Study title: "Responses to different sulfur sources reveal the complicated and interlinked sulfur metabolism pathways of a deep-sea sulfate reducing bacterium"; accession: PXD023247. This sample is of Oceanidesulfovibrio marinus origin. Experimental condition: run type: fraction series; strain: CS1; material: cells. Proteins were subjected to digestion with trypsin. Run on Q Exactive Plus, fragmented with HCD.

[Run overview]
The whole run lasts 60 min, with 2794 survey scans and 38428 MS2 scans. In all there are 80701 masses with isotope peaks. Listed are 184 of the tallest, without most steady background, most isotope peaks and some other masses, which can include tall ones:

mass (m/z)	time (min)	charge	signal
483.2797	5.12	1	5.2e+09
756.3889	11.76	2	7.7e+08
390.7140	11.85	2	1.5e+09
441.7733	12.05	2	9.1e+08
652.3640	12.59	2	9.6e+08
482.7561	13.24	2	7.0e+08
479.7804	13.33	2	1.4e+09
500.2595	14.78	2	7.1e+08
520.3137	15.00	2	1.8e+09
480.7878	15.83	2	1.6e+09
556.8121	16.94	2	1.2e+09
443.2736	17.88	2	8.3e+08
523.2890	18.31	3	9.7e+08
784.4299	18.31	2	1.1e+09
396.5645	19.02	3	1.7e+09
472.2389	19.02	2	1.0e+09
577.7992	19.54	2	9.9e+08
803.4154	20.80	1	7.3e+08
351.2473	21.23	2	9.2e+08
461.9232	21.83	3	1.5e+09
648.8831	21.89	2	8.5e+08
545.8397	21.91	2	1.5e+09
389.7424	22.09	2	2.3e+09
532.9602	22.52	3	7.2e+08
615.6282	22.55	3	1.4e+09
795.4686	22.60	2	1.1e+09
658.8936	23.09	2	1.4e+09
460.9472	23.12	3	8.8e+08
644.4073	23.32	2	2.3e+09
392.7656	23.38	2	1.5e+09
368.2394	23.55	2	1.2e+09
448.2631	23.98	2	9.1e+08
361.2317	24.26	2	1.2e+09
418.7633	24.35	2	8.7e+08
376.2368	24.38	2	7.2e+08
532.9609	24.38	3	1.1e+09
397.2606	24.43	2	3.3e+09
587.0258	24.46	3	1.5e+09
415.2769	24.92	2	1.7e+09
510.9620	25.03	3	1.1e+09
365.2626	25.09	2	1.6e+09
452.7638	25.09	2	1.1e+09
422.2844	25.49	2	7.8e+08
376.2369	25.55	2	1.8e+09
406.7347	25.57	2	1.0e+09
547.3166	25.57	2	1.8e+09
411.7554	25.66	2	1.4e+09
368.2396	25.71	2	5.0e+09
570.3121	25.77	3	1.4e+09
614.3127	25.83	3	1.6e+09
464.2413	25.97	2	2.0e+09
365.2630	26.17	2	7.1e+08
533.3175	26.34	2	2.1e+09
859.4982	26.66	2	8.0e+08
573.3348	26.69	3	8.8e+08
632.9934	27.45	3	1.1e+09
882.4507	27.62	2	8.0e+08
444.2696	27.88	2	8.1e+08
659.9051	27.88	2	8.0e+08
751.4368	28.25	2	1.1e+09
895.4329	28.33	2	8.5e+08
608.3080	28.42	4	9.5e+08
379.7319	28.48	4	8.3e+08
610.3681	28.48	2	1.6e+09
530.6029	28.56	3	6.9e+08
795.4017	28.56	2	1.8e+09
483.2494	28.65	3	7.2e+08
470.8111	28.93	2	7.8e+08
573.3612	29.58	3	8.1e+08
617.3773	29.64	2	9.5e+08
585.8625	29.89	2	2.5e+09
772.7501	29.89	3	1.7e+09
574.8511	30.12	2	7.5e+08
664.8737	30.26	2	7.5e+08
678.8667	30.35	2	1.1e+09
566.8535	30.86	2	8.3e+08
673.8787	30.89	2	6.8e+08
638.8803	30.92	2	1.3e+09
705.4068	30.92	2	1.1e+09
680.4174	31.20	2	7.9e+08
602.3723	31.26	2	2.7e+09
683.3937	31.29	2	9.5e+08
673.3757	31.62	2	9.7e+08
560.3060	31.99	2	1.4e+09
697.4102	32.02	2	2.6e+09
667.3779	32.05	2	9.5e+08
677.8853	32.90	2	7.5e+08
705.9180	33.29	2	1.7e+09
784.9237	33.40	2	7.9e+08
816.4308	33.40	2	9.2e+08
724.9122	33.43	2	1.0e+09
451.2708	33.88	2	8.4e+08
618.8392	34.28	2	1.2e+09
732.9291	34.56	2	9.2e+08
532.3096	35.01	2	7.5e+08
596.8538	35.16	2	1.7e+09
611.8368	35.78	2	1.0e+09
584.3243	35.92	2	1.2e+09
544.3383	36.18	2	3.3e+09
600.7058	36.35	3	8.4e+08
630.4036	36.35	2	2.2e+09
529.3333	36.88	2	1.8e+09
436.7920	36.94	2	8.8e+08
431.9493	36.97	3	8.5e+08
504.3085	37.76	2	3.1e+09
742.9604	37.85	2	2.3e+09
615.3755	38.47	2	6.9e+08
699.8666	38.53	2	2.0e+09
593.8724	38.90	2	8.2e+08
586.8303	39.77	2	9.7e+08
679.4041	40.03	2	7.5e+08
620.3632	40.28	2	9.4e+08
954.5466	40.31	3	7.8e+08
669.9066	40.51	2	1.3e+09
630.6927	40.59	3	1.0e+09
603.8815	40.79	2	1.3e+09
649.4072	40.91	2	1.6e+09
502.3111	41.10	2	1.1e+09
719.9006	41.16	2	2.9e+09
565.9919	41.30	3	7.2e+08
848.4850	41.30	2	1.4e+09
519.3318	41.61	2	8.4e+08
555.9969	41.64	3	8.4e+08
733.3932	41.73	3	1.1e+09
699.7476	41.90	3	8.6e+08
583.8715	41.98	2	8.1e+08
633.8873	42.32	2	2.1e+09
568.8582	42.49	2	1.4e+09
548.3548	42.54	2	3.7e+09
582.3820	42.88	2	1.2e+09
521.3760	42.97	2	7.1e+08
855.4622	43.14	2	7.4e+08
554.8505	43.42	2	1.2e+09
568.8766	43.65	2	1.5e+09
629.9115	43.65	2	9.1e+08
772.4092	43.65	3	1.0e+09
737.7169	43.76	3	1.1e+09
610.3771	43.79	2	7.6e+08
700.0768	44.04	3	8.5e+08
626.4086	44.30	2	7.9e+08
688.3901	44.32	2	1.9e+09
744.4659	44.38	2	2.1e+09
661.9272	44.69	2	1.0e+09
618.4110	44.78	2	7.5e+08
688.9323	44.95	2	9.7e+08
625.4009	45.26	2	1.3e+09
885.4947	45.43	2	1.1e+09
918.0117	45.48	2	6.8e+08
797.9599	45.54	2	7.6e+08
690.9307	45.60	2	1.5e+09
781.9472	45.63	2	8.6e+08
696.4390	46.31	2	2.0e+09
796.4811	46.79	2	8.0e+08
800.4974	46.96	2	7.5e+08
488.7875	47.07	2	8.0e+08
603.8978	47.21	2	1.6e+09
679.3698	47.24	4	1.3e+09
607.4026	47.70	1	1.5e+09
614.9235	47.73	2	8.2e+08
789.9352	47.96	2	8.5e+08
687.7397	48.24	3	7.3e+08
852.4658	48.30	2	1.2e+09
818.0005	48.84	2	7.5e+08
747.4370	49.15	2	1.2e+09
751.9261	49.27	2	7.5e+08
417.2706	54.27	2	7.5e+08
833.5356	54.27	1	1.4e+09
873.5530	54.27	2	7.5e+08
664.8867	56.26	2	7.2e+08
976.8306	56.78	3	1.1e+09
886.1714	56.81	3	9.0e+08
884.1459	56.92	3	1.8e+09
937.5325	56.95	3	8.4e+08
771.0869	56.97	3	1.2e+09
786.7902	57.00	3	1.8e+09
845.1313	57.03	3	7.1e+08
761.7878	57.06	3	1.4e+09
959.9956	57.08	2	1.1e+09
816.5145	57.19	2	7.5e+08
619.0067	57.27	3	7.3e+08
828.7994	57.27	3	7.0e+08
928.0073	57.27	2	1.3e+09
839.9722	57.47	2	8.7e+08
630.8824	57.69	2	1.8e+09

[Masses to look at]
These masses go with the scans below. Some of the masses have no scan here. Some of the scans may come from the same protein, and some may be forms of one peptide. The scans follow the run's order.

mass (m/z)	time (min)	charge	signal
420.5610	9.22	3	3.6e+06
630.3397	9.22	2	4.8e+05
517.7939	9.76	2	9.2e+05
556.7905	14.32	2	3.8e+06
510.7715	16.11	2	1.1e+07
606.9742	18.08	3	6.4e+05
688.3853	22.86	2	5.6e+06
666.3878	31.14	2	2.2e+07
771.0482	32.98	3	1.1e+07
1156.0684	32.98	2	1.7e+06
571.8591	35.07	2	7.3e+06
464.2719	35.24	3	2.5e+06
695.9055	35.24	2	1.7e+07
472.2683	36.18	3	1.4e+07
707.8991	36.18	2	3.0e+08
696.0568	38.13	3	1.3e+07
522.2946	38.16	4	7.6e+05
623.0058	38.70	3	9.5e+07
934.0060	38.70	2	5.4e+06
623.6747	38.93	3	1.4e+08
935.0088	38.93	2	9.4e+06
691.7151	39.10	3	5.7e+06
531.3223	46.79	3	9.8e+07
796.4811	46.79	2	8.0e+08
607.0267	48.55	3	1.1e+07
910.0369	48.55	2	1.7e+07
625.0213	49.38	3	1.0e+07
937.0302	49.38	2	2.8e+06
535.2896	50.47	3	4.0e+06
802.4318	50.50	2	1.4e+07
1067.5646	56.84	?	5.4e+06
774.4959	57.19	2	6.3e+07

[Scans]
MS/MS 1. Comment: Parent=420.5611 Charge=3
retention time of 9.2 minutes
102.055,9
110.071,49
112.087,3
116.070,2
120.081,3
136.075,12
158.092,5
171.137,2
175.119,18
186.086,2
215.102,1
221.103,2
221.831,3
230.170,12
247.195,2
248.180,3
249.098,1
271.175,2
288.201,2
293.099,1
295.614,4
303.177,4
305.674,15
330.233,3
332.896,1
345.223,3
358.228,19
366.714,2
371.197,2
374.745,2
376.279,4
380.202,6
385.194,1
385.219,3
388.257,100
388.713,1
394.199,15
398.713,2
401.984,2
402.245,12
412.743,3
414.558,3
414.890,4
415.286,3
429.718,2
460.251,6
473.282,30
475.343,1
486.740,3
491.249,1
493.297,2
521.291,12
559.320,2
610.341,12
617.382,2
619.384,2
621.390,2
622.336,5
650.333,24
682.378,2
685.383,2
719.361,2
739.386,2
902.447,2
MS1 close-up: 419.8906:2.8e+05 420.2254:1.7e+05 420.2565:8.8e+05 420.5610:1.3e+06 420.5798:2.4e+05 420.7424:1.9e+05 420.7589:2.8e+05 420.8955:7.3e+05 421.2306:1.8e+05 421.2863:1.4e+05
Fragment matches: 102.055 (imm(E)) | 110.071 (imm(H)) | 112.087 (imm(R-NH3)) | 136.075 (imm(Y)) | 158.092 (y1-NH3) | 175.119 (y1) | 186.086 (internal-AN) | 230.170 (tag ion) | 271.175 (y2-NH3) | 288.201 (y2) | 305.674 (y5(2+)) | 330.233 (a1) | 358.228 (b1) | 385.194 (b4-H2O(2+)) | 385.219 (y3-NH3) | 394.199 (b4(2+)) | 402.245 (y3) | 414.558 (precursor-H2O(3+)) | 414.890 (precursor-H2O(3+) iso1) | 429.718 (b5(2+)) | 473.282 (y4) | 486.740 (b6(2+)) | 493.297 (a2) | 521.291 (b2) | 610.341 (y5) | 622.336 (a3) | 650.333 (b3) | 739.386 (y6) | 902.447 (y7)
What it could be:
1. (tmt)-QYEHANIR (confident)

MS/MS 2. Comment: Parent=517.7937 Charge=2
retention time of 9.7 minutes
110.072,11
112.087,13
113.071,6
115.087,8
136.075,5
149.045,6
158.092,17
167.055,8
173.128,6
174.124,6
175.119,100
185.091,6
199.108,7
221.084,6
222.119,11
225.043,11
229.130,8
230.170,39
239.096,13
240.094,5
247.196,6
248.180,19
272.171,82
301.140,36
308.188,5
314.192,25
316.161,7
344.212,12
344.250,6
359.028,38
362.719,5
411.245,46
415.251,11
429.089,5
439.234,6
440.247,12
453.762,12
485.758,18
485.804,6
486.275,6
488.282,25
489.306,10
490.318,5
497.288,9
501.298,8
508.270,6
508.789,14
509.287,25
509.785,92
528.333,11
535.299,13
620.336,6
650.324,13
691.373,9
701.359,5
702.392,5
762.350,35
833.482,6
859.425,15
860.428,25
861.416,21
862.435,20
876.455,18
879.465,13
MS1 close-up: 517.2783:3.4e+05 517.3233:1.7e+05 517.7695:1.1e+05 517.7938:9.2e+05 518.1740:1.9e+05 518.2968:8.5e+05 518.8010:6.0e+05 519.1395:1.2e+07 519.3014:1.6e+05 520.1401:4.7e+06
Fragment matches: 112.087 (imm(R-NH3)) | 158.092 (y1-NH3) | 175.119 (y1) | 229.130 (y2-NH3) | 230.170 (tag ion) | 316.161 (y3-NH3) | 344.212 (b1) | 415.251 (b2) | 508.789 (precursor-H2O(2+)) | 528.333 (b3) | 620.336 (y6) | 691.373 (y7) | 702.392 (b5)
What it could be:
1. (tmt)-NALSSSAR (confident)

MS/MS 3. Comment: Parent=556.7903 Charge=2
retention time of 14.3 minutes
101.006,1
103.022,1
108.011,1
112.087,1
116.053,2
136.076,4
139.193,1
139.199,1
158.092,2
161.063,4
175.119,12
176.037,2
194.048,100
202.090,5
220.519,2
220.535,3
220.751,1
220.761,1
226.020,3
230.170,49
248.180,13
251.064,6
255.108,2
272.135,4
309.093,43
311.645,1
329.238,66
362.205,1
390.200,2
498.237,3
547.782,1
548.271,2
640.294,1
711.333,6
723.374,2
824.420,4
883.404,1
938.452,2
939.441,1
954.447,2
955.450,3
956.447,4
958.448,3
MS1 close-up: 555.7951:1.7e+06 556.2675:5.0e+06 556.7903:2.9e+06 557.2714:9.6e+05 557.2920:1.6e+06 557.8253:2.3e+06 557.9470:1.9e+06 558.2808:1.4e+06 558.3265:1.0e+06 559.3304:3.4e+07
Fragment matches: 112.087 (imm(R-NH3)) | 136.076 (imm(Y)) | 158.092 (y1-NH3) | 175.119 (y1) | 230.170 (tag ion) | 272.135 (y2-NH3) | 362.205 (a1) | 390.200 (b1) | 547.782 (precursor-H2O(2+)) | 548.271 (precursor-NH3(2+)) | 640.294 (b3) | 711.333 (b4) | 723.374 (y6) | 824.420 (b5) | 938.452 (b6)
What it could be:
1. (tmt)-C(cam)YSAINR (fairly confident)

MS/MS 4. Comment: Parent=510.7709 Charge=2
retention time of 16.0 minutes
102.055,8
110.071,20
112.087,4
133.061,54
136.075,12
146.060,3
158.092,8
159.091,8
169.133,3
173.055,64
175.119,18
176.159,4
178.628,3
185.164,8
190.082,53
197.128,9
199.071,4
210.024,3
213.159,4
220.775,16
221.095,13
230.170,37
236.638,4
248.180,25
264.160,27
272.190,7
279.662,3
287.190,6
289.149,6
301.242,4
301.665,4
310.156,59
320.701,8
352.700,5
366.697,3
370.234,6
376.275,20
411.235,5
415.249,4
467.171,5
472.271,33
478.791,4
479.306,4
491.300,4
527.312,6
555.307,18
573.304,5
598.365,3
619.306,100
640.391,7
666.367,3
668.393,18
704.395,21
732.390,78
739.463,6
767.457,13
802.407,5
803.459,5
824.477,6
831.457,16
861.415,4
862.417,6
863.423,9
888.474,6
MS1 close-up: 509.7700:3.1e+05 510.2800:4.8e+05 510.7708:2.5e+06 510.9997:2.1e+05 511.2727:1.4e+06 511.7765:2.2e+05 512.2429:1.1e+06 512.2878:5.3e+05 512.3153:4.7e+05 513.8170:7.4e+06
Fragment matches: 133.061 (y1) | 173.055 (y2-NH3) | 185.164 (internal-LV-CO) | 190.082 (y2) | 213.159 (internal-LV) | 230.170 (tag ion) | 287.190 (b1) | 289.149 (y3) | 415.249 (b2) | 472.271 (b3) | 555.307 (b4-CH4SO) | 619.306 (b4) | 668.393 (b5-CH4SO) | 704.395 (a5) | 732.390 (b5) | 767.457 (b6-CH4SO) | 803.459 (a6) | 824.477 (b7-CH4SO) | 831.457 (b6) | 888.474 (b7)
What it could be:
1. (tmt)-GQGM(ox)LVGN (confident)

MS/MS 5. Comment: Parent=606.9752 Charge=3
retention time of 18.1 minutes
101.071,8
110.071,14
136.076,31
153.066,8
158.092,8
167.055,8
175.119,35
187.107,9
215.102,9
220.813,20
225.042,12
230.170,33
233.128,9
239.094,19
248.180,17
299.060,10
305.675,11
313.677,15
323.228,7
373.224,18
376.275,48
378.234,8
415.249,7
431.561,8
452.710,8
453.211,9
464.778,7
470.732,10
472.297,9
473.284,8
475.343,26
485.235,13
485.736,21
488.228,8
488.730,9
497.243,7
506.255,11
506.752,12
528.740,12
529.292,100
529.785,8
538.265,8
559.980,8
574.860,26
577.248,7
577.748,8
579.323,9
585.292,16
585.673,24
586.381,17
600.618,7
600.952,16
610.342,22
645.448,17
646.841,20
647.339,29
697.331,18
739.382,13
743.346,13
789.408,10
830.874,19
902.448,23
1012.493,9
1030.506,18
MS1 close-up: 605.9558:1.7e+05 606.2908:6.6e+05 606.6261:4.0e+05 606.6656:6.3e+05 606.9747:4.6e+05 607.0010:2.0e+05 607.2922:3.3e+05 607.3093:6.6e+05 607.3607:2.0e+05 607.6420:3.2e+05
Against scan 1, the neutral mass is about 559.24 Da heavier. Shared peaks include that scan's y1, y4, y5, y5(2+), y6 and y7.
Fragment matches: 101.071 (imm(Q)) | 110.071 (imm(H)) | 136.076 (imm(Y)) | 158.092 (y1-NH3) | 175.119 (y1) | 230.170 (tag ion) | 305.675 (y5(2+)) | 415.249 (b3) | 473.284 (y4) | 506.752 (y8-H2O(2+)) | 529.292 (b4) | 610.342 (y5) | 739.382 (y6) | 789.408 (b6) | 902.448 (y7) | 1012.493 (y8-H2O) | 1030.506 (y8)
What it could be:
1. (tmt)-AGGNPYQYEHANIR (confident)

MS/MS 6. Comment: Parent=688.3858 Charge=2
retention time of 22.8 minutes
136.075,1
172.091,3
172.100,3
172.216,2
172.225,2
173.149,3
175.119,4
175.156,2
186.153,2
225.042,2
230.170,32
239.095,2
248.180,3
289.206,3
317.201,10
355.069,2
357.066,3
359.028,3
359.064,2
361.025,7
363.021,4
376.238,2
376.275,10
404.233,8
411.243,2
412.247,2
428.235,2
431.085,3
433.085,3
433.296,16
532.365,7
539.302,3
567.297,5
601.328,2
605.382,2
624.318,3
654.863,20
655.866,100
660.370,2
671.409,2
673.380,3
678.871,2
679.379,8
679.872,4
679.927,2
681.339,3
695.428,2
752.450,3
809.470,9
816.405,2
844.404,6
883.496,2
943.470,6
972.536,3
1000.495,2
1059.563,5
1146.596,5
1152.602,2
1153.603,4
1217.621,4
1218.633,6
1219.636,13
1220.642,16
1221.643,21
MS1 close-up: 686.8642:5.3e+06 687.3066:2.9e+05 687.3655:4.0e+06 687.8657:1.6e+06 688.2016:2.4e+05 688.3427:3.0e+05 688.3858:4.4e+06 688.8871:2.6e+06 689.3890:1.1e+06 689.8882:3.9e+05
Fragment matches: 136.075 (imm(Y)) | 230.170 (tag ion) | 289.206 (a1) | 317.201 (b1) | 376.238 (a2) | 376.275 (y1) | 404.233 (b2) | 433.296 (y2) | 532.365 (y3) | 539.302 (a3) | 567.297 (b3) | 624.318 (b4) | 679.379 (precursor-H2O(2+)) | 679.872 (precursor-NH3(2+)) | 681.339 (b5) | 695.428 (y4) | 752.450 (y5) | 809.470 (y6) | 816.405 (a6) | 844.404 (b6) | 943.470 (b7) | 972.536 (y7) | 1000.495 (b8) | 1059.563 (y8)
What it could be:
1. (tmt)-SSYGGYVGK(tmt) (confident)

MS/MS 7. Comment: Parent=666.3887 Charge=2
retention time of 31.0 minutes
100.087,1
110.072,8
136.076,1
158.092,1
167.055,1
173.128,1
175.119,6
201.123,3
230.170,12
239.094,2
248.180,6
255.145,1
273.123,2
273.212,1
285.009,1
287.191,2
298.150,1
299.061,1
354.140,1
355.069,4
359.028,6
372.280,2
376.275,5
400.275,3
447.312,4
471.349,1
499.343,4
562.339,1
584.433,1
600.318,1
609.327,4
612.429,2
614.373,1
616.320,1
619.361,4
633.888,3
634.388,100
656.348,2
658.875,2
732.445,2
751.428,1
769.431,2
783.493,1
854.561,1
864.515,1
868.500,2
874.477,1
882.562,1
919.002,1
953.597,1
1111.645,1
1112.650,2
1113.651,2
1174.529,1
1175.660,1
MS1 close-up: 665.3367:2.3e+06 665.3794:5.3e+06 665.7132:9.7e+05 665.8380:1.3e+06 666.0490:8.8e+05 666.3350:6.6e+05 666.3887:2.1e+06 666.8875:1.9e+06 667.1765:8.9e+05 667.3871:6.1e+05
Fragment matches: 158.092 (y1-NH3) | 175.119 (y1) | 230.170 (tag ion) | 287.191 (b1) | 372.280 (a2) | 400.275 (b2) | 471.349 (a3) | 499.343 (b3) | 584.433 (a4) | 612.429 (b4) | 634.388 (precursor-CH4SO(2+)) | 656.348 (y8-CH4SO) | 769.431 (y9-CH4SO) | 783.493 (b7) | 854.561 (a8) | 868.500 (y10-CH4SO) | 882.562 (b8) | 953.597 (b9)
What it could be:
1. (tmt)-GLVIGGGVAGM(ox)R (fairly confident)

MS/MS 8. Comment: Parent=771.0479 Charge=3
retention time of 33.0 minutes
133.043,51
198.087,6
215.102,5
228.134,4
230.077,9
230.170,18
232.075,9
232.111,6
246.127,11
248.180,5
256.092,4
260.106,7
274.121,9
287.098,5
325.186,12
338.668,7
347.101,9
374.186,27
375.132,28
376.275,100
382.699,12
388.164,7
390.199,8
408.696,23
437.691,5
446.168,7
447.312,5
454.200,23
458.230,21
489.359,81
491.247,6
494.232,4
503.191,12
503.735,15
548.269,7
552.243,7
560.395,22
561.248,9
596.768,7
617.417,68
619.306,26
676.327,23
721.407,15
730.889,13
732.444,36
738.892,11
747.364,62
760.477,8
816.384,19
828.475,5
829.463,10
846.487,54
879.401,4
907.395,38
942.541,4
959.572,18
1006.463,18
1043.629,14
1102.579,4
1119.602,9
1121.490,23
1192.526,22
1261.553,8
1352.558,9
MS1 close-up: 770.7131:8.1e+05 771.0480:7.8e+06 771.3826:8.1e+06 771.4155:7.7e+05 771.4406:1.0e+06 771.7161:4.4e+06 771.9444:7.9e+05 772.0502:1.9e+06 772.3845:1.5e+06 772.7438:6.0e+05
Fragment matches: 133.043 (imm(C(cam))) | 215.102 (internal-VD) | 228.134 (internal-LN) | 230.077 (internal-ND) | 230.170 (tag ion) | 232.075 (internal-AC(cam)) | 232.111 (internal-C(cam)V-CO) | 246.127 (internal-C(cam)L-CO) | 260.106 (internal-C(cam)V) | 274.121 (internal-C(cam)L) | 287.098 (internal-NDG) | 347.101 (internal-DAC(cam)) | 375.132 (internal-C(cam)VD) | 376.275 (y1) | 388.164 (internal-C(cam)LN) | 390.199 (b1) | 446.168 (internal-AC(cam)VD) | 489.359 (y2) | 491.247 (b2) | 503.191 (internal-C(cam)LND) | 548.269 (b3) | 560.395 (y3) | 617.417 (y4) | 619.306 (b4) | 676.327 (b5) | 732.444 (y5) | 747.364 (b6) | 828.475 (y6-H2O) | 829.463 (y6-NH3) | 846.487 (y6) | 879.401 (a7) | 907.395 (b7) | 942.541 (y7-NH3) | 959.572 (y7) | 1006.463 (b8) | 1102.579 (y8-NH3) | 1119.602 (y8) | 1121.490 (b9) | 1192.526 (b10) | 1352.558 (b11)
What it could be:
1. (tmt)-C(cam)TGAGAC(cam)VDAC(cam)LNDGALK(tmt) (confident)

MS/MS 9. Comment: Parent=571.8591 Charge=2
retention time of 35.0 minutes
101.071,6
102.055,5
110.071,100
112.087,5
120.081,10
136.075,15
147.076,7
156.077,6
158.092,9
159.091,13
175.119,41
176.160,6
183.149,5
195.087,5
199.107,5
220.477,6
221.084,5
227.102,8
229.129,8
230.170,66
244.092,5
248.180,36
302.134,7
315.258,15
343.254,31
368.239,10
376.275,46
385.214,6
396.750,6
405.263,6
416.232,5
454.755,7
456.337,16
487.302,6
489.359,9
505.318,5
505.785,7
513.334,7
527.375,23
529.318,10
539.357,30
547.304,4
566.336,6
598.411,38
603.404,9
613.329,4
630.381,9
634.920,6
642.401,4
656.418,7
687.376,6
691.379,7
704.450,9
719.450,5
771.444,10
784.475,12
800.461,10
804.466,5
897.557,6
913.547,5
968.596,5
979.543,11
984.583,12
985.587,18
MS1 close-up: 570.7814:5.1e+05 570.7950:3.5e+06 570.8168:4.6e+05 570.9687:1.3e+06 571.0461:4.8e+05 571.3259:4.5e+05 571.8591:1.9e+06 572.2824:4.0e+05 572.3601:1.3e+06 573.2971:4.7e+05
Fragment matches: 101.071 (imm(Q)) | 102.055 (imm(E)) | 112.087 (imm(R-NH3)) | 158.092 (y1-NH3) | 175.119 (y1) | 229.129 (y2-NH3) | 230.170 (tag ion) | 315.258 (a1) | 343.254 (b1) | 456.337 (b2) | 487.302 (y4) | 527.375 (b3) | 656.418 (b4) | 687.376 (y6) | 784.475 (b5) | 800.461 (y7) | 897.557 (b6) | 968.596 (b7)
What it could be:
1. (tmt)-LLAEQLAR (fairly confident)

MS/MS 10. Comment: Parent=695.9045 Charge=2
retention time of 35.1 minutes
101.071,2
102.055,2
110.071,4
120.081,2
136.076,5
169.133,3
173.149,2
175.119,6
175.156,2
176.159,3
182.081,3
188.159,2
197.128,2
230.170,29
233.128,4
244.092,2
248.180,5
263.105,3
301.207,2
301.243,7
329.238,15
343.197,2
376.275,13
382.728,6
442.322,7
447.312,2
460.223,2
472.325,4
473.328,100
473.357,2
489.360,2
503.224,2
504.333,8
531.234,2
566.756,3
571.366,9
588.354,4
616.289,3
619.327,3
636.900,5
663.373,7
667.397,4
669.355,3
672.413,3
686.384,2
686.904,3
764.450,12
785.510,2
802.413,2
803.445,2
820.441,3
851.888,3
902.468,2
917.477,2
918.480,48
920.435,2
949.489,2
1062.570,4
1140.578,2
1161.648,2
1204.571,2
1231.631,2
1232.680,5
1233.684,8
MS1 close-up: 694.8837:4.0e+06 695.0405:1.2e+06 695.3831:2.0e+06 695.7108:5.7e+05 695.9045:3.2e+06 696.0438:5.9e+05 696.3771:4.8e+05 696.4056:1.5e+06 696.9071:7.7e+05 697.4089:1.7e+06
Fragment matches: 102.055 (imm(E)) | 230.170 (tag ion) | 301.243 (a1) | 329.238 (b1) | 376.275 (y1) | 442.322 (b2) | 473.328 (y2) | 571.366 (b3) | 588.354 (y3) | 672.413 (b4) | 686.904 (precursor-H2O(2+)) | 803.445 (b5) | 820.441 (y5) | 918.480 (b6) | 949.489 (y6) | 1062.570 (y7)
What it could be:
1. (tmt)-VLETMDPK(tmt) (confident)

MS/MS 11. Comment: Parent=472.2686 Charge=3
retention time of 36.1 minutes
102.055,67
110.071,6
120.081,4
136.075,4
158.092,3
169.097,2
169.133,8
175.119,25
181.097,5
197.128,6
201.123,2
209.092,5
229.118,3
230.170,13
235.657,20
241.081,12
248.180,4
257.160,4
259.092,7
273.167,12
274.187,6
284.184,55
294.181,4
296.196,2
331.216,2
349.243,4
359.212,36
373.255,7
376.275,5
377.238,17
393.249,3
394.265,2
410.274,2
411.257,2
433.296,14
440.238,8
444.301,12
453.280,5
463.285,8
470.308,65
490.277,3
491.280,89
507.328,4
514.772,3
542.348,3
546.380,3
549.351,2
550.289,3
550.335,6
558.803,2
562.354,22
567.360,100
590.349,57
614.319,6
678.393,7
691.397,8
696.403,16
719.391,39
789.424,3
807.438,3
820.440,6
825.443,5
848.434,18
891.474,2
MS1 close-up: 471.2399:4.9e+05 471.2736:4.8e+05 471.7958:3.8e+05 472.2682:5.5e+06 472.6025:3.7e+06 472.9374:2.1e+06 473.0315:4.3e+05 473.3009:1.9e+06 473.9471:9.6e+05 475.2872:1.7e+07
Fragment matches: 102.055 (imm(E)) | 120.081 (imm(F)) | 158.092 (y1-NH3) | 169.133 (internal-PV-CO) | 175.119 (y1) | 197.128 (internal-PV) | 201.123 (internal-VE-CO) | 229.118 (internal-VE) | 230.170 (tag ion) | 235.657 (y4(2+)) | 241.081 (internal-EE-H2O) | 257.160 (y2-NH3) | 259.092 (internal-EE) | 274.187 (y2) | 284.184 (y5(2+)) | 294.181 (internal-PPV) | 296.196 (internal-PVV) | 349.243 (a1) | 373.255 (y3) | 377.238 (b1) | 393.249 (internal-PPVV) | 453.280 (y4-NH3) | 463.285 (a2) | 470.308 (y4) | 491.280 (b2) | 550.335 (y5-NH3) | 562.354 (a3) | 567.360 (y5) | 590.349 (b3) | 678.393 (y6-H2O) | 691.397 (a4) | 696.403 (y6) | 719.391 (b4) | 807.438 (y7-H2O) | 820.440 (a5) | 825.443 (y7) | 848.434 (b5)
What it could be:
1. (tmt)-FNVEEPPVVR (confident)

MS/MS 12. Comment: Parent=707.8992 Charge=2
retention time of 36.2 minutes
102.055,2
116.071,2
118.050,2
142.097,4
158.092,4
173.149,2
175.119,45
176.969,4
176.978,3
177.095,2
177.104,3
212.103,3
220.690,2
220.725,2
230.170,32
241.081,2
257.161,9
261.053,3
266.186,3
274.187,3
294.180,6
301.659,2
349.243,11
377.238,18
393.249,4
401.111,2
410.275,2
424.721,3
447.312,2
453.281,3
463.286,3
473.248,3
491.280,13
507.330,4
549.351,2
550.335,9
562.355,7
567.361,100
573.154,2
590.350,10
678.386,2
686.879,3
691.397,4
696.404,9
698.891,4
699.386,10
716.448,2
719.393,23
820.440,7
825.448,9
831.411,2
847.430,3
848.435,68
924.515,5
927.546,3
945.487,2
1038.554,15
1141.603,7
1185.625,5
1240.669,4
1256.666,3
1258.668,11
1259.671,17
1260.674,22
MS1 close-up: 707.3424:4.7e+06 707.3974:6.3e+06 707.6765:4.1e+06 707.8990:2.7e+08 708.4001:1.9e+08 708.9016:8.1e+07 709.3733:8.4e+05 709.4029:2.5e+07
The same neutral mass as scan 11, at another charge and at about the same time. The peaks in common include that scan's b3, b4, b5, y1, y2, y5, y6 and y7.
Fragment matches: 102.055 (imm(E)) | 158.092 (y1-NH3) | 175.119 (y1) | 230.170 (tag ion) | 257.161 (y2-NH3) | 274.187 (y2) | 294.180 (internal-PPV) | 349.243 (a1) | 377.238 (b1) | 393.249 (internal-PPVV) | 453.281 (y4-NH3) | 463.286 (a2) | 491.280 (b2) | 550.335 (y5-NH3) | 562.355 (a3) | 567.361 (y5) | 590.350 (b3) | 678.386 (y6-H2O) | 691.397 (a4) | 696.404 (y6) | 698.891 (precursor-H2O(2+)) | 699.386 (precursor-NH3(2+)) | 719.393 (b4) | 820.440 (a5) | 825.448 (y7) | 831.411 (b5-NH3) | 848.435 (b5) | 924.515 (y8) | 945.487 (b6) | 1038.554 (y9) | 1141.603 (b8) | 1240.669 (b9)
What it could be:
1. (tmt)-FNVEEPPVVR (confident)

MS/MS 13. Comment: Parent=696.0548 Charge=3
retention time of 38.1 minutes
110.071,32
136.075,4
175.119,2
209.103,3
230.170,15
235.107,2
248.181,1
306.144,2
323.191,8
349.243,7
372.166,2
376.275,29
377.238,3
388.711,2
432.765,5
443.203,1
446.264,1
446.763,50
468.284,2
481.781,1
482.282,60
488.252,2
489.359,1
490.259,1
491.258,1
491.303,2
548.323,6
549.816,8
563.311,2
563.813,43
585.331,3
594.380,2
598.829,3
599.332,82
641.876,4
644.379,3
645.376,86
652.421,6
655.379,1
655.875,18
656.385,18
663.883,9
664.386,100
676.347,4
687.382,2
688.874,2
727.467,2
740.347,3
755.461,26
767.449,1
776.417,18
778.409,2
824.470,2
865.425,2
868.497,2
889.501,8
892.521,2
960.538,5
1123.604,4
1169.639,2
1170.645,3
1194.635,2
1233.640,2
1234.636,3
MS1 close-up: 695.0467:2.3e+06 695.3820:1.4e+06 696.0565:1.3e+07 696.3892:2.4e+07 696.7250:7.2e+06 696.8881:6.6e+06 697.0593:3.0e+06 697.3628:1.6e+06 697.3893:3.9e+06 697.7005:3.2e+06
Fragment matches: 110.071 (imm(H)) | 136.075 (imm(Y)) | 209.103 (internal-HA) | 230.170 (tag ion) | 235.107 (internal-AY) | 306.144 (internal-AYA) | 323.191 (y4(2+)) | 372.166 (internal-HAY) | 376.275 (y1) | 388.711 (y5(2+)) | 443.203 (internal-HAYA) | 446.763 (b7(2+)) | 482.282 (b8(2+)) | 491.303 (y2) | 548.323 (y3) | 563.813 (b9(2+)) | 599.332 (b10(2+)) | 645.376 (y4) | 655.875 (b11(2+)) | 727.467 (a6) | 755.461 (b6) | 776.417 (y5) | 889.501 (y6) | 892.521 (b7) | 960.538 (y7) | 1123.604 (y8) | 1194.635 (y9)
What it could be:
1. (tmt)-INAGAVHAYALMPGDK(tmt) (confident)
Likely also present: (tmt)-FM(ox)TDYLK(tmt) (2+), giving 489.359 (y2) | 652.421 (y3) | 740.347 (b4) | 767.449 (y4) | 868.497 (y5)

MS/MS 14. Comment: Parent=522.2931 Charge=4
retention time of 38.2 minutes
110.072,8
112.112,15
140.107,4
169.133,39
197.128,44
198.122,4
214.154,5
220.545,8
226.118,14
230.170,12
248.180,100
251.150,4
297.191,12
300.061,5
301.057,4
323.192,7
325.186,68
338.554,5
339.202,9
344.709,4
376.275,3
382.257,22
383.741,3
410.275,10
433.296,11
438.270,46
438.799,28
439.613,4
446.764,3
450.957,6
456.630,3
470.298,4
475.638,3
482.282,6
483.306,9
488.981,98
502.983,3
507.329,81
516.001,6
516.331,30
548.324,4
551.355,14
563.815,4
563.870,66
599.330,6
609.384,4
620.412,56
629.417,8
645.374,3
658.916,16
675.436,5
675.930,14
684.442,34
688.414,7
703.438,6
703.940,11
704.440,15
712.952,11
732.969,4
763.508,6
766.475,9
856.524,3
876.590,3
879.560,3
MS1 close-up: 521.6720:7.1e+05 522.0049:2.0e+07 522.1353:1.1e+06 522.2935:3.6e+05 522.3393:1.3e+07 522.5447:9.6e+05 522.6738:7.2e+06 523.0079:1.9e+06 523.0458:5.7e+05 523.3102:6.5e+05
The same neutral mass as scan 13, in a different charge state and at about the same time. The peaks in common include that scan's b7(2+), b8(2+), b9(2+), b10(2+), y1, y3, y4 and y4(2+).
Fragment matches: 110.072 (imm(H)) | 230.170 (tag ion) | 323.192 (y4(2+)) | 376.275 (y1) | 446.764 (b7(2+)) | 482.282 (b8(2+)) | 548.324 (y3) | 563.815 (b9(2+)) | 599.330 (b10(2+)) | 645.374 (y4)
What it could be:
1. (tmt)-INAGAVHAYALMPGDK(tmt) (fairly confident)

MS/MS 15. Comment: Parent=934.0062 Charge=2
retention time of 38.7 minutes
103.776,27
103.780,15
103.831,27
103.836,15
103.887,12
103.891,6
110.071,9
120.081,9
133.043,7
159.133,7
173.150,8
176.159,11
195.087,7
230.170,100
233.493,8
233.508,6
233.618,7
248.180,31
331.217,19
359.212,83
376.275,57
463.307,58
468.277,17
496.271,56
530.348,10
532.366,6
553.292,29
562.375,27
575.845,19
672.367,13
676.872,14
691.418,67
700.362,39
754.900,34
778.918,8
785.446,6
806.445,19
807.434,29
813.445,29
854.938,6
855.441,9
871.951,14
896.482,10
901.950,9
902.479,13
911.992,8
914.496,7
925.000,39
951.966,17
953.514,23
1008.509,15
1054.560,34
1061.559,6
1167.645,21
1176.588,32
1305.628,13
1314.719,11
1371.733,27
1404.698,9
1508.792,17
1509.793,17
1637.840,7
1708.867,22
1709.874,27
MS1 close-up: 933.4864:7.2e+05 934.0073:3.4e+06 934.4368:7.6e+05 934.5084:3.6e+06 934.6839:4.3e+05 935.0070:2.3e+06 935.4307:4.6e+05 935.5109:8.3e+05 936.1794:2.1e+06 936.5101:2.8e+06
Fragment matches: 110.071 (imm(H)) | 120.081 (imm(F)) | 195.087 (internal-HG) | 230.170 (tag ion) | 331.217 (a1) | 359.212 (b1) | 376.275 (y1) | 463.307 (y2) | 468.277 (a2) | 496.271 (b2) | 553.292 (b3) | 562.375 (y3) | 672.367 (a4) | 691.418 (y4) | 700.362 (b4) | 754.900 (y11(2+)) | 785.446 (a5) | 806.445 (y5) | 813.445 (b5) | 896.482 (b6-H2O) | 914.496 (b6) | 925.000 (precursor-H2O(2+)) | 953.514 (y6) | 1054.560 (y7) | 1061.559 (b7) | 1167.645 (y8) | 1176.588 (b8) | 1305.628 (b9) | 1314.719 (y9) | 1371.733 (y10) | 1404.698 (b10) | 1508.792 (y11) | 1509.793 (y11 iso1)
What it could be:
1. (tmt)-EHGFLTFDEVSK(tmt) (confident)

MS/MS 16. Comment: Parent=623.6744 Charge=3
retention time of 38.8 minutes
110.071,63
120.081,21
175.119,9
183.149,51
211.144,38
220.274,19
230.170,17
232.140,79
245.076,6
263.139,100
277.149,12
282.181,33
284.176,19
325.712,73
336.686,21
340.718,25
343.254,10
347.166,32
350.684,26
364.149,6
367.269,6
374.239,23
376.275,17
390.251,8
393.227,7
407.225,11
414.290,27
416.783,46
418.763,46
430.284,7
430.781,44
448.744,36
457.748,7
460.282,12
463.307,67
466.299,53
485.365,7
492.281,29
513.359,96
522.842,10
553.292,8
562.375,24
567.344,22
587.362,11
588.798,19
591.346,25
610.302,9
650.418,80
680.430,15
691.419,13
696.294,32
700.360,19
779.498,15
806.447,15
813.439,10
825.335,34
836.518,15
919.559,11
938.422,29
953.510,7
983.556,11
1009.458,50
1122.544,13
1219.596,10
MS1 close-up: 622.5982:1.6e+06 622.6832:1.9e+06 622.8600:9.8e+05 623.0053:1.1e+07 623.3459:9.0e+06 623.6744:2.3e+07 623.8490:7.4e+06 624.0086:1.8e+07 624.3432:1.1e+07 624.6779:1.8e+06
Fragment matches: 110.071 (imm(H)) | 120.081 (imm(F)) | 230.170 (tag ion) | 277.149 (b3(2+)) | 350.684 (b4(2+)) | 364.149 (internal-TFD) | 376.275 (y1) | 407.225 (b5(2+)) | 448.744 (b6-H2O(2+)) | 457.748 (b6(2+)) | 463.307 (y2) | 553.292 (b3) | 562.375 (y3) | 588.798 (b8(2+)) | 691.419 (y4) | 700.360 (b4) | 806.447 (y5) | 813.439 (b5) | 953.510 (y6)
What it could be:
1. (tmt)-EHGFLTFDEVSK(tmt) with an M+2 precursor (confident)

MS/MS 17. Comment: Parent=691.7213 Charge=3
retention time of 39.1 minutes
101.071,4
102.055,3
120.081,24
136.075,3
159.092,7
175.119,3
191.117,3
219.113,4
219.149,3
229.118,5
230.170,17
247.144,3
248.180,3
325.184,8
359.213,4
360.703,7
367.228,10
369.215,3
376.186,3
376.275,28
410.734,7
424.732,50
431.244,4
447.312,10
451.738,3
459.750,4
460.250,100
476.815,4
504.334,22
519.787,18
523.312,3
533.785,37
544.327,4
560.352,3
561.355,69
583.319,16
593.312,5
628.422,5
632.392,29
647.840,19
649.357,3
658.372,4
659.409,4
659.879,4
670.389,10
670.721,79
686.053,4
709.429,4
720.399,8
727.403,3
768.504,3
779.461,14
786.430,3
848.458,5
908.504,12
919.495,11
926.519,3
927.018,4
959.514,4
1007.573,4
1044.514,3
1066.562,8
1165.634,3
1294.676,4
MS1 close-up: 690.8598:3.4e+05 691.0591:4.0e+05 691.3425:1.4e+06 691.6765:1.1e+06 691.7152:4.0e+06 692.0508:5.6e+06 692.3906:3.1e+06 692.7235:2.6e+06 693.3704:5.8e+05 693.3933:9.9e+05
Fragment matches: 101.071 (imm(Q)) | 102.055 (imm(E)) | 120.081 (imm(F)) | 191.117 (internal-AF-CO) | 219.113 (internal-AF) | 219.149 (internal-FV-CO) | 229.118 (internal-VE) | 230.170 (tag ion) | 247.144 (internal-FV) | 325.184 (b4(2+)) | 360.703 (b5(2+)) | 367.228 (b1) | 376.186 (internal-FVE) | 376.275 (y1) | 424.732 (b6(2+)) | 447.312 (y2) | 451.738 (b7-NH3(2+)) | 460.250 (b7(2+)) | 504.334 (y3) | 533.785 (b8(2+)) | 544.327 (y4-NH3) | 561.355 (y4) | 583.319 (b9(2+)) | 632.392 (y5) | 647.840 (b10(2+)) | 649.357 (b4) | 720.399 (b5) | 779.461 (y6) | 848.458 (b6) | 908.504 (y7) | 919.495 (b7) | 1007.573 (y8) | 1066.562 (b8) | 1165.634 (b9) | 1294.676 (b10)
What it could be:
1. (tmt)-HPNAAQAFVEFAGGAK(tmt) (fairly confident)

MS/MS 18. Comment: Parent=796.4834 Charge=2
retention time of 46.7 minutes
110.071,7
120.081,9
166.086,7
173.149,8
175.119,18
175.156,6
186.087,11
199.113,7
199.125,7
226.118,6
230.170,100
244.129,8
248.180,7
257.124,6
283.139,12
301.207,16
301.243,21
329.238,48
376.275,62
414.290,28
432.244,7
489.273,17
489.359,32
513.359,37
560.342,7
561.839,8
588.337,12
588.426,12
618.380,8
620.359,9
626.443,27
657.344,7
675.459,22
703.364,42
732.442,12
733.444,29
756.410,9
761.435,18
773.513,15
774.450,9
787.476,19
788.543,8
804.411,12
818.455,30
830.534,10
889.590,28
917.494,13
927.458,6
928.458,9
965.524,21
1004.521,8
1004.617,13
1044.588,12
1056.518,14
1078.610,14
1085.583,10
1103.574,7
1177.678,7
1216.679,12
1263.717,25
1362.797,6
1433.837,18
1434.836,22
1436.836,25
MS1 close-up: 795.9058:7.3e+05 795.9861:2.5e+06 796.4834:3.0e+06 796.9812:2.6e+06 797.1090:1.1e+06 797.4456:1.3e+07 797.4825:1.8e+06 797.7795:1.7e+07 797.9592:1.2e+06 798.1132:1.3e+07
Fragment matches: 230.170 (tag ion) | 301.243 (a1) | 329.238 (b1) | 376.275 (y1) | 489.273 (b2) | 489.359 (y2) | 560.342 (a3) | 588.337 (b3) | 588.426 (y3) | 675.459 (y4) | 703.364 (b4) | 787.476 (precursor-H2O(2+)) | 788.543 (y5) | 804.411 (b5) | 889.590 (y6) | 917.494 (b6) | 1004.521 (b7) | 1004.617 (y7) | 1085.583 (b8-H2O) | 1216.679 (b9) | 1263.717 (y9)
What it could be:
1. (tmt)-VC(cam)VDTLSVLK(tmt) (confident)

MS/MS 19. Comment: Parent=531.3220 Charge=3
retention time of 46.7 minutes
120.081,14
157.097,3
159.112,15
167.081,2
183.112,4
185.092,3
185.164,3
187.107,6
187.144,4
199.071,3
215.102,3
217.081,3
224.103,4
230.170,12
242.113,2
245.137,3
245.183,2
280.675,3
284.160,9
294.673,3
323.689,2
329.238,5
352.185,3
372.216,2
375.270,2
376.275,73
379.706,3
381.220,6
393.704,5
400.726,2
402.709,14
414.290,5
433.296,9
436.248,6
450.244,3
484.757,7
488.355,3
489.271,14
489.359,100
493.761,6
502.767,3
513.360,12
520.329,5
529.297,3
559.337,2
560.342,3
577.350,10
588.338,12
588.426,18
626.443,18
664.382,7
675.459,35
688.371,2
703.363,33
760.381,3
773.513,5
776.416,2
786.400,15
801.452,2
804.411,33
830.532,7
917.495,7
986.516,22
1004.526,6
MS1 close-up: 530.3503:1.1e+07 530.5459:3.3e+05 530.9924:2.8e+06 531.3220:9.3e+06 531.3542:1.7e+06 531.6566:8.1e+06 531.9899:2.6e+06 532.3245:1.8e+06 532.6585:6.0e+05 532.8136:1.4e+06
The same neutral mass as scan 18, at another charge and at about the same time. Shared peaks include that scan's b4, b5, b6, b7, y1, y2, y3 and y4.
Fragment matches: 159.112 (internal-SV-CO) | 187.107 (internal-SV) | 199.071 (internal-DT-H2O) | 215.102 (internal-VD) | 217.081 (internal-DT) | 230.170 (tag ion) | 245.183 (y2(2+)) | 329.238 (b1) | 376.275 (y1) | 489.271 (b2) | 489.359 (y2) | 560.342 (a3) | 588.338 (b3) | 588.426 (y3) | 675.459 (y4) | 703.363 (b4) | 776.416 (a5) | 786.400 (b5-H2O) | 804.411 (b5) | 917.495 (b6) | 986.516 (b7-H2O) | 1004.526 (b7)
What it could be:
1. (tmt)-VC(cam)VDTLSVLK(tmt) (confident)

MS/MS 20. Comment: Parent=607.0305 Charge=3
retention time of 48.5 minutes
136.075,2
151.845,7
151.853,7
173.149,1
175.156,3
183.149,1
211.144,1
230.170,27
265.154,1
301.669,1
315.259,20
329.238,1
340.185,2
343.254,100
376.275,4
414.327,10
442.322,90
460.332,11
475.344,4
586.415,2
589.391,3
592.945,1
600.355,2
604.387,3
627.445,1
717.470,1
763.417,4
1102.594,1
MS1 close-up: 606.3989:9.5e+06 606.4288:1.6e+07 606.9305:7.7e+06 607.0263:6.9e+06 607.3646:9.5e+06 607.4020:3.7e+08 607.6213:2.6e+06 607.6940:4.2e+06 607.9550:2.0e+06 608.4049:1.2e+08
Fragment matches: 136.075 (imm(Y)) | 183.149 (internal-PL-CO) | 211.144 (internal-PL) | 230.170 (tag ion) | 315.259 (a1) | 340.185 (internal-PLE) | 343.254 (b1) | 376.275 (y1) | 475.344 (y2) | 600.355 (b4) | 604.387 (y3) | 717.470 (y4) | 763.417 (b5) | 1102.594 (b8)
What it could be:
1. (tmt)-IAGEYPLEIEVK(tmt) (fairly confident)

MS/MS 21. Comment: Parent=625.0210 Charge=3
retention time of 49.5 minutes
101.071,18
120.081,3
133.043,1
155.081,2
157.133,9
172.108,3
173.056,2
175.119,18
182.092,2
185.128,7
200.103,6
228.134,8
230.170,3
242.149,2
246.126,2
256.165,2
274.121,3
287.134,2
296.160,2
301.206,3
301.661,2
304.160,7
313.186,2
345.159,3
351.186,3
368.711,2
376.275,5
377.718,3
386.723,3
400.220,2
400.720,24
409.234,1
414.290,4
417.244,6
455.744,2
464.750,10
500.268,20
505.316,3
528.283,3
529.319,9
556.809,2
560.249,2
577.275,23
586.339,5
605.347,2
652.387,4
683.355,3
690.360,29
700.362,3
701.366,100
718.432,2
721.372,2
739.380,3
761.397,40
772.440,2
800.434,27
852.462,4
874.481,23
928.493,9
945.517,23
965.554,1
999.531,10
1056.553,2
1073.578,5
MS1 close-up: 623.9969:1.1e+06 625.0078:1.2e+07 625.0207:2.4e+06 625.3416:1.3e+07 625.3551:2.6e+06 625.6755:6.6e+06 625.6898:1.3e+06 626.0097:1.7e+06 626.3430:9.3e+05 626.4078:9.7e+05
Fragment matches: 101.071 (imm(Q)) | 120.081 (imm(F)) | 230.170 (tag ion) | 301.206 (b1) | 376.275 (y1) | 505.316 (y2) | 652.387 (y3) | 721.372 (b5-H2O) | 739.380 (b5) | 852.462 (b6) | 965.554 (b7)
What it could be:
1. (tmt)-ATYSSLLQQFEK(tmt) (fairly confident)
Likely also present: (tmt)-ALDGDVQALALC(cam)IER (3+), giving 175.119 (y1) | 304.160 (y2) | 414.290 (b2) | 417.244 (y3) | 529.319 (b3) | 577.275 (y4) | 586.339 (b4) | 690.360 (y5) | 701.366 (b5) | 761.397 (y6) | 800.434 (b6) | 874.481 (y7) | 928.493 (b7) | 945.517 (y8) | 999.531 (b8) | 1073.578 (y9)

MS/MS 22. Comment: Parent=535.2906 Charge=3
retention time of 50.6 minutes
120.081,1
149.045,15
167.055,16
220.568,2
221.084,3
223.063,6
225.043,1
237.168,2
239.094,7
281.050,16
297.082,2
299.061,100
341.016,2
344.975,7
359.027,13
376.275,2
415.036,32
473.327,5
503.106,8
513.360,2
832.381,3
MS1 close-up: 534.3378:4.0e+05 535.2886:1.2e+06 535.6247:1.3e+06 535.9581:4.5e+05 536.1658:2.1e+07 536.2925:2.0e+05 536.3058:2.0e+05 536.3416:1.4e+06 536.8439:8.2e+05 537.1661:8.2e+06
Fragment matches: 237.168 (y2(2+)) | 376.275 (y1) | 473.327 (y2) | 832.381 (b4)
What it could be:
1. (tmt)-DWWDLADPK(tmt) (fairly confident)

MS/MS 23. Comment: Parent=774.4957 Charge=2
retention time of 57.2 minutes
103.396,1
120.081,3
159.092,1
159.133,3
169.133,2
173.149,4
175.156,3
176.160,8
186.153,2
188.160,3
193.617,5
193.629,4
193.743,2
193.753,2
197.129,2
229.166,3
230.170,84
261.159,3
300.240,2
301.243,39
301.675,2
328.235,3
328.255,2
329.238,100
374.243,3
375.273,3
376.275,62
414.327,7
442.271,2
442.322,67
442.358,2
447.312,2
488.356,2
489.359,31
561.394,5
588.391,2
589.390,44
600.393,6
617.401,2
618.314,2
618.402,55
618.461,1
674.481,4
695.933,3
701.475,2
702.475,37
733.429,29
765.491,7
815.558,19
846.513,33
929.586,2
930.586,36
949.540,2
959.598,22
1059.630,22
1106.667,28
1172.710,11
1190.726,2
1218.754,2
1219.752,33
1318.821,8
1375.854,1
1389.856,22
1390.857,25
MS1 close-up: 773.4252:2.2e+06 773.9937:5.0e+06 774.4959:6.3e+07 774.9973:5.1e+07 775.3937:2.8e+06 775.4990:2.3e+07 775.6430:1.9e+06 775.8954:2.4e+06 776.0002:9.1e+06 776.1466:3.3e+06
Fragment matches: 120.081 (imm(F)) | 230.170 (tag ion) | 261.159 (internal-IF) | 301.243 (a1) | 329.238 (b1) | 374.243 (internal-IFL) | 376.275 (y1) | 414.327 (a2) | 442.322 (b2) | 489.359 (y2) | 561.394 (a3) | 589.390 (b3) | 600.393 (y3-H2O) | 618.402 (y3) | 674.481 (a4) | 702.475 (b4) | 733.429 (y4) | 765.491 (precursor-H2O(2+)) | 815.558 (b5) | 846.513 (y5) | 930.586 (b6) | 959.598 (y6) | 1059.630 (b7) | 1106.667 (y7) | 1172.710 (b8) | 1219.752 (y8)
What it could be:
1. (tmt)-VIFLLDEIK(tmt) (confident)

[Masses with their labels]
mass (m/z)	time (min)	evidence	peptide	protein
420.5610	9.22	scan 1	(tmt)-QYEHANIR	CoB--CoM heterodisulfide reductase iron-sulfur subunit A family protein (A0ABX6NAY8)
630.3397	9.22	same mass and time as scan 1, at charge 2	(tmt)-QYEHANIR	CoB--CoM heterodisulfide reductase iron-sulfur subunit A family protein (A0ABX6NAY8)
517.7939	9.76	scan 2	(tmt)-NALSSSAR	Extracellular solute-binding protein (A0ABX6NDW9)
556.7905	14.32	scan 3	(tmt)-C(cam)YSAINR	Phosphate uptake regulator PhoU (A0A6P1ZI39)
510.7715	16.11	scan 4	(tmt)-GQGM(ox)LVGN	3-dehydroquinate synthase II family protein (A0ABX6NH31)
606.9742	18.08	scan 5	(tmt)-AGGNPYQYEHANIR	CoB--CoM heterodisulfide reductase iron-sulfur subunit A family protein (A0ABX6NAY8)
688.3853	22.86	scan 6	(tmt)-SSYGGYVGK(tmt)	CoB--CoM heterodisulfide reductase iron-sulfur subunit A family protein (A0ABX6NAY8)
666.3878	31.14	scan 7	(tmt)-GLVIGGGVAGM(ox)R	CoB--CoM heterodisulfide reductase iron-sulfur subunit A family protein (A0ABX6NAY8)
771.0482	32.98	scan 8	(tmt)-C(cam)TGAGAC(cam)VDAC(cam)LNDGALK(tmt)	CoB--CoM heterodisulfide reductase iron-sulfur subunit A family protein (A0ABX6NAY8)
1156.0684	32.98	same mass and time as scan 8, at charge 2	(tmt)-C(cam)TGAGAC(cam)VDAC(cam)LNDGALK(tmt)	CoB--CoM heterodisulfide reductase iron-sulfur subunit A family protein (A0ABX6NAY8)
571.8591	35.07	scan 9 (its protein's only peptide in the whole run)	(tmt)-LLAEQLAR	Phosphohydrolase (A0A6P1ZFT3) (rests on one peptide)
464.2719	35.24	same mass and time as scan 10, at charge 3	(tmt)-VLETMDPK(tmt)	Phosphate uptake regulator PhoU (A0A6P1ZI39)
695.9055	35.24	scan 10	(tmt)-VLETMDPK(tmt)	Phosphate uptake regulator PhoU (A0A6P1ZI39)
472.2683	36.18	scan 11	(tmt)-FNVEEPPVVR	CoB--CoM heterodisulfide reductase iron-sulfur subunit A family protein (A0ABX6NAY8)
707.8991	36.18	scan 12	(tmt)-FNVEEPPVVR	CoB--CoM heterodisulfide reductase iron-sulfur subunit A family protein (A0ABX6NAY8)
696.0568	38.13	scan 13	(tmt)-INAGAVHAYALMPGDK(tmt)	3-dehydroquinate synthase II family protein (A0ABX6NH31)
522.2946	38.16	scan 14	(tmt)-INAGAVHAYALMPGDK(tmt)	3-dehydroquinate synthase II family protein (A0ABX6NH31)
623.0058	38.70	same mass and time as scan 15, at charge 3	(tmt)-EHGFLTFDEVSK(tmt)	sigA
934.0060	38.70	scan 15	(tmt)-EHGFLTFDEVSK(tmt)	sigA
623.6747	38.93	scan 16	(tmt)-EHGFLTFDEVSK(tmt) with an M+2 precursor	sigA
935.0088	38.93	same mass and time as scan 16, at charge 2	(tmt)-EHGFLTFDEVSK(tmt) with an M+2 precursor	sigA
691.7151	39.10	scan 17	(tmt)-HPNAAQAFVEFAGGAK(tmt)	Extracellular solute-binding protein (A0ABX6NDW9)
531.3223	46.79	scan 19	(tmt)-VC(cam)VDTLSVLK(tmt)	3-dehydroquinate synthase II family protein (A0ABX6NH31)
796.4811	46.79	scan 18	(tmt)-VC(cam)VDTLSVLK(tmt)	3-dehydroquinate synthase II family protein (A0ABX6NH31)
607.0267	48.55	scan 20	(tmt)-IAGEYPLEIEVK(tmt)	CoB--CoM heterodisulfide reductase iron-sulfur subunit A family protein (A0ABX6NAY8)
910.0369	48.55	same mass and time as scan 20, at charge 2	(tmt)-IAGEYPLEIEVK(tmt)	CoB--CoM heterodisulfide reductase iron-sulfur subunit A family protein (A0ABX6NAY8)
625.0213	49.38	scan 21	(tmt)-ATYSSLLQQFEK(tmt)	Extracellular solute-binding protein (A0ABX6NDW9)
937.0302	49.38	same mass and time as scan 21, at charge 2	(tmt)-ATYSSLLQQFEK(tmt)	Extracellular solute-binding protein (A0ABX6NDW9)
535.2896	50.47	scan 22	(tmt)-DWWDLADPK(tmt)	Extracellular solute-binding protein (A0ABX6NDW9)
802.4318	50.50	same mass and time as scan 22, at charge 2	(tmt)-DWWDLADPK(tmt)	Extracellular solute-binding protein (A0ABX6NDW9)
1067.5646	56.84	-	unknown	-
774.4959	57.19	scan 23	(tmt)-VIFLLDEIK(tmt)	sigA

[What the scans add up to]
- Scans 1, 5, 6, 7, 8, 11, 12 and 20: 7 peptides of CoB--CoM heterodisulfide reductase iron-sulfur subunit A family protein (E8L03_01880, A0ABX6NAY8). These scans cover residues 110-123, 167-178, 242-250, 429-438, 440-451 and 561-578 of its 655 residues.
- Scans 2, 17, 21 and 22: 4 peptides of Extracellular solute-binding protein (E8L03_03190, A0ABX6NDW9). These scans cover residues 149-157, 166-185 and 267-282 of its 346 residues.
- Scans 3 and 10: 2 peptides of Phosphate uptake regulator PhoU (DQK91_12530, A0A6P1ZI39). These scans cover residues 34-41 and 64-70 of its 568 residues.
- Scans 4, 13, 14, 18 and 19: 3 peptides of 3-dehydroquinate synthase II family protein (E8L03_13390, A0ABX6NH31). These scans cover residues 163-172, 174-181 and 206-221 of its 324 residues.
- Scans 15, 16 and 23: 2 peptides of RNA polymerase sigma factor SigA (sigA, A0A6P1ZME2). These scans cover residues 20-31 and 184-192 of its 589 residues.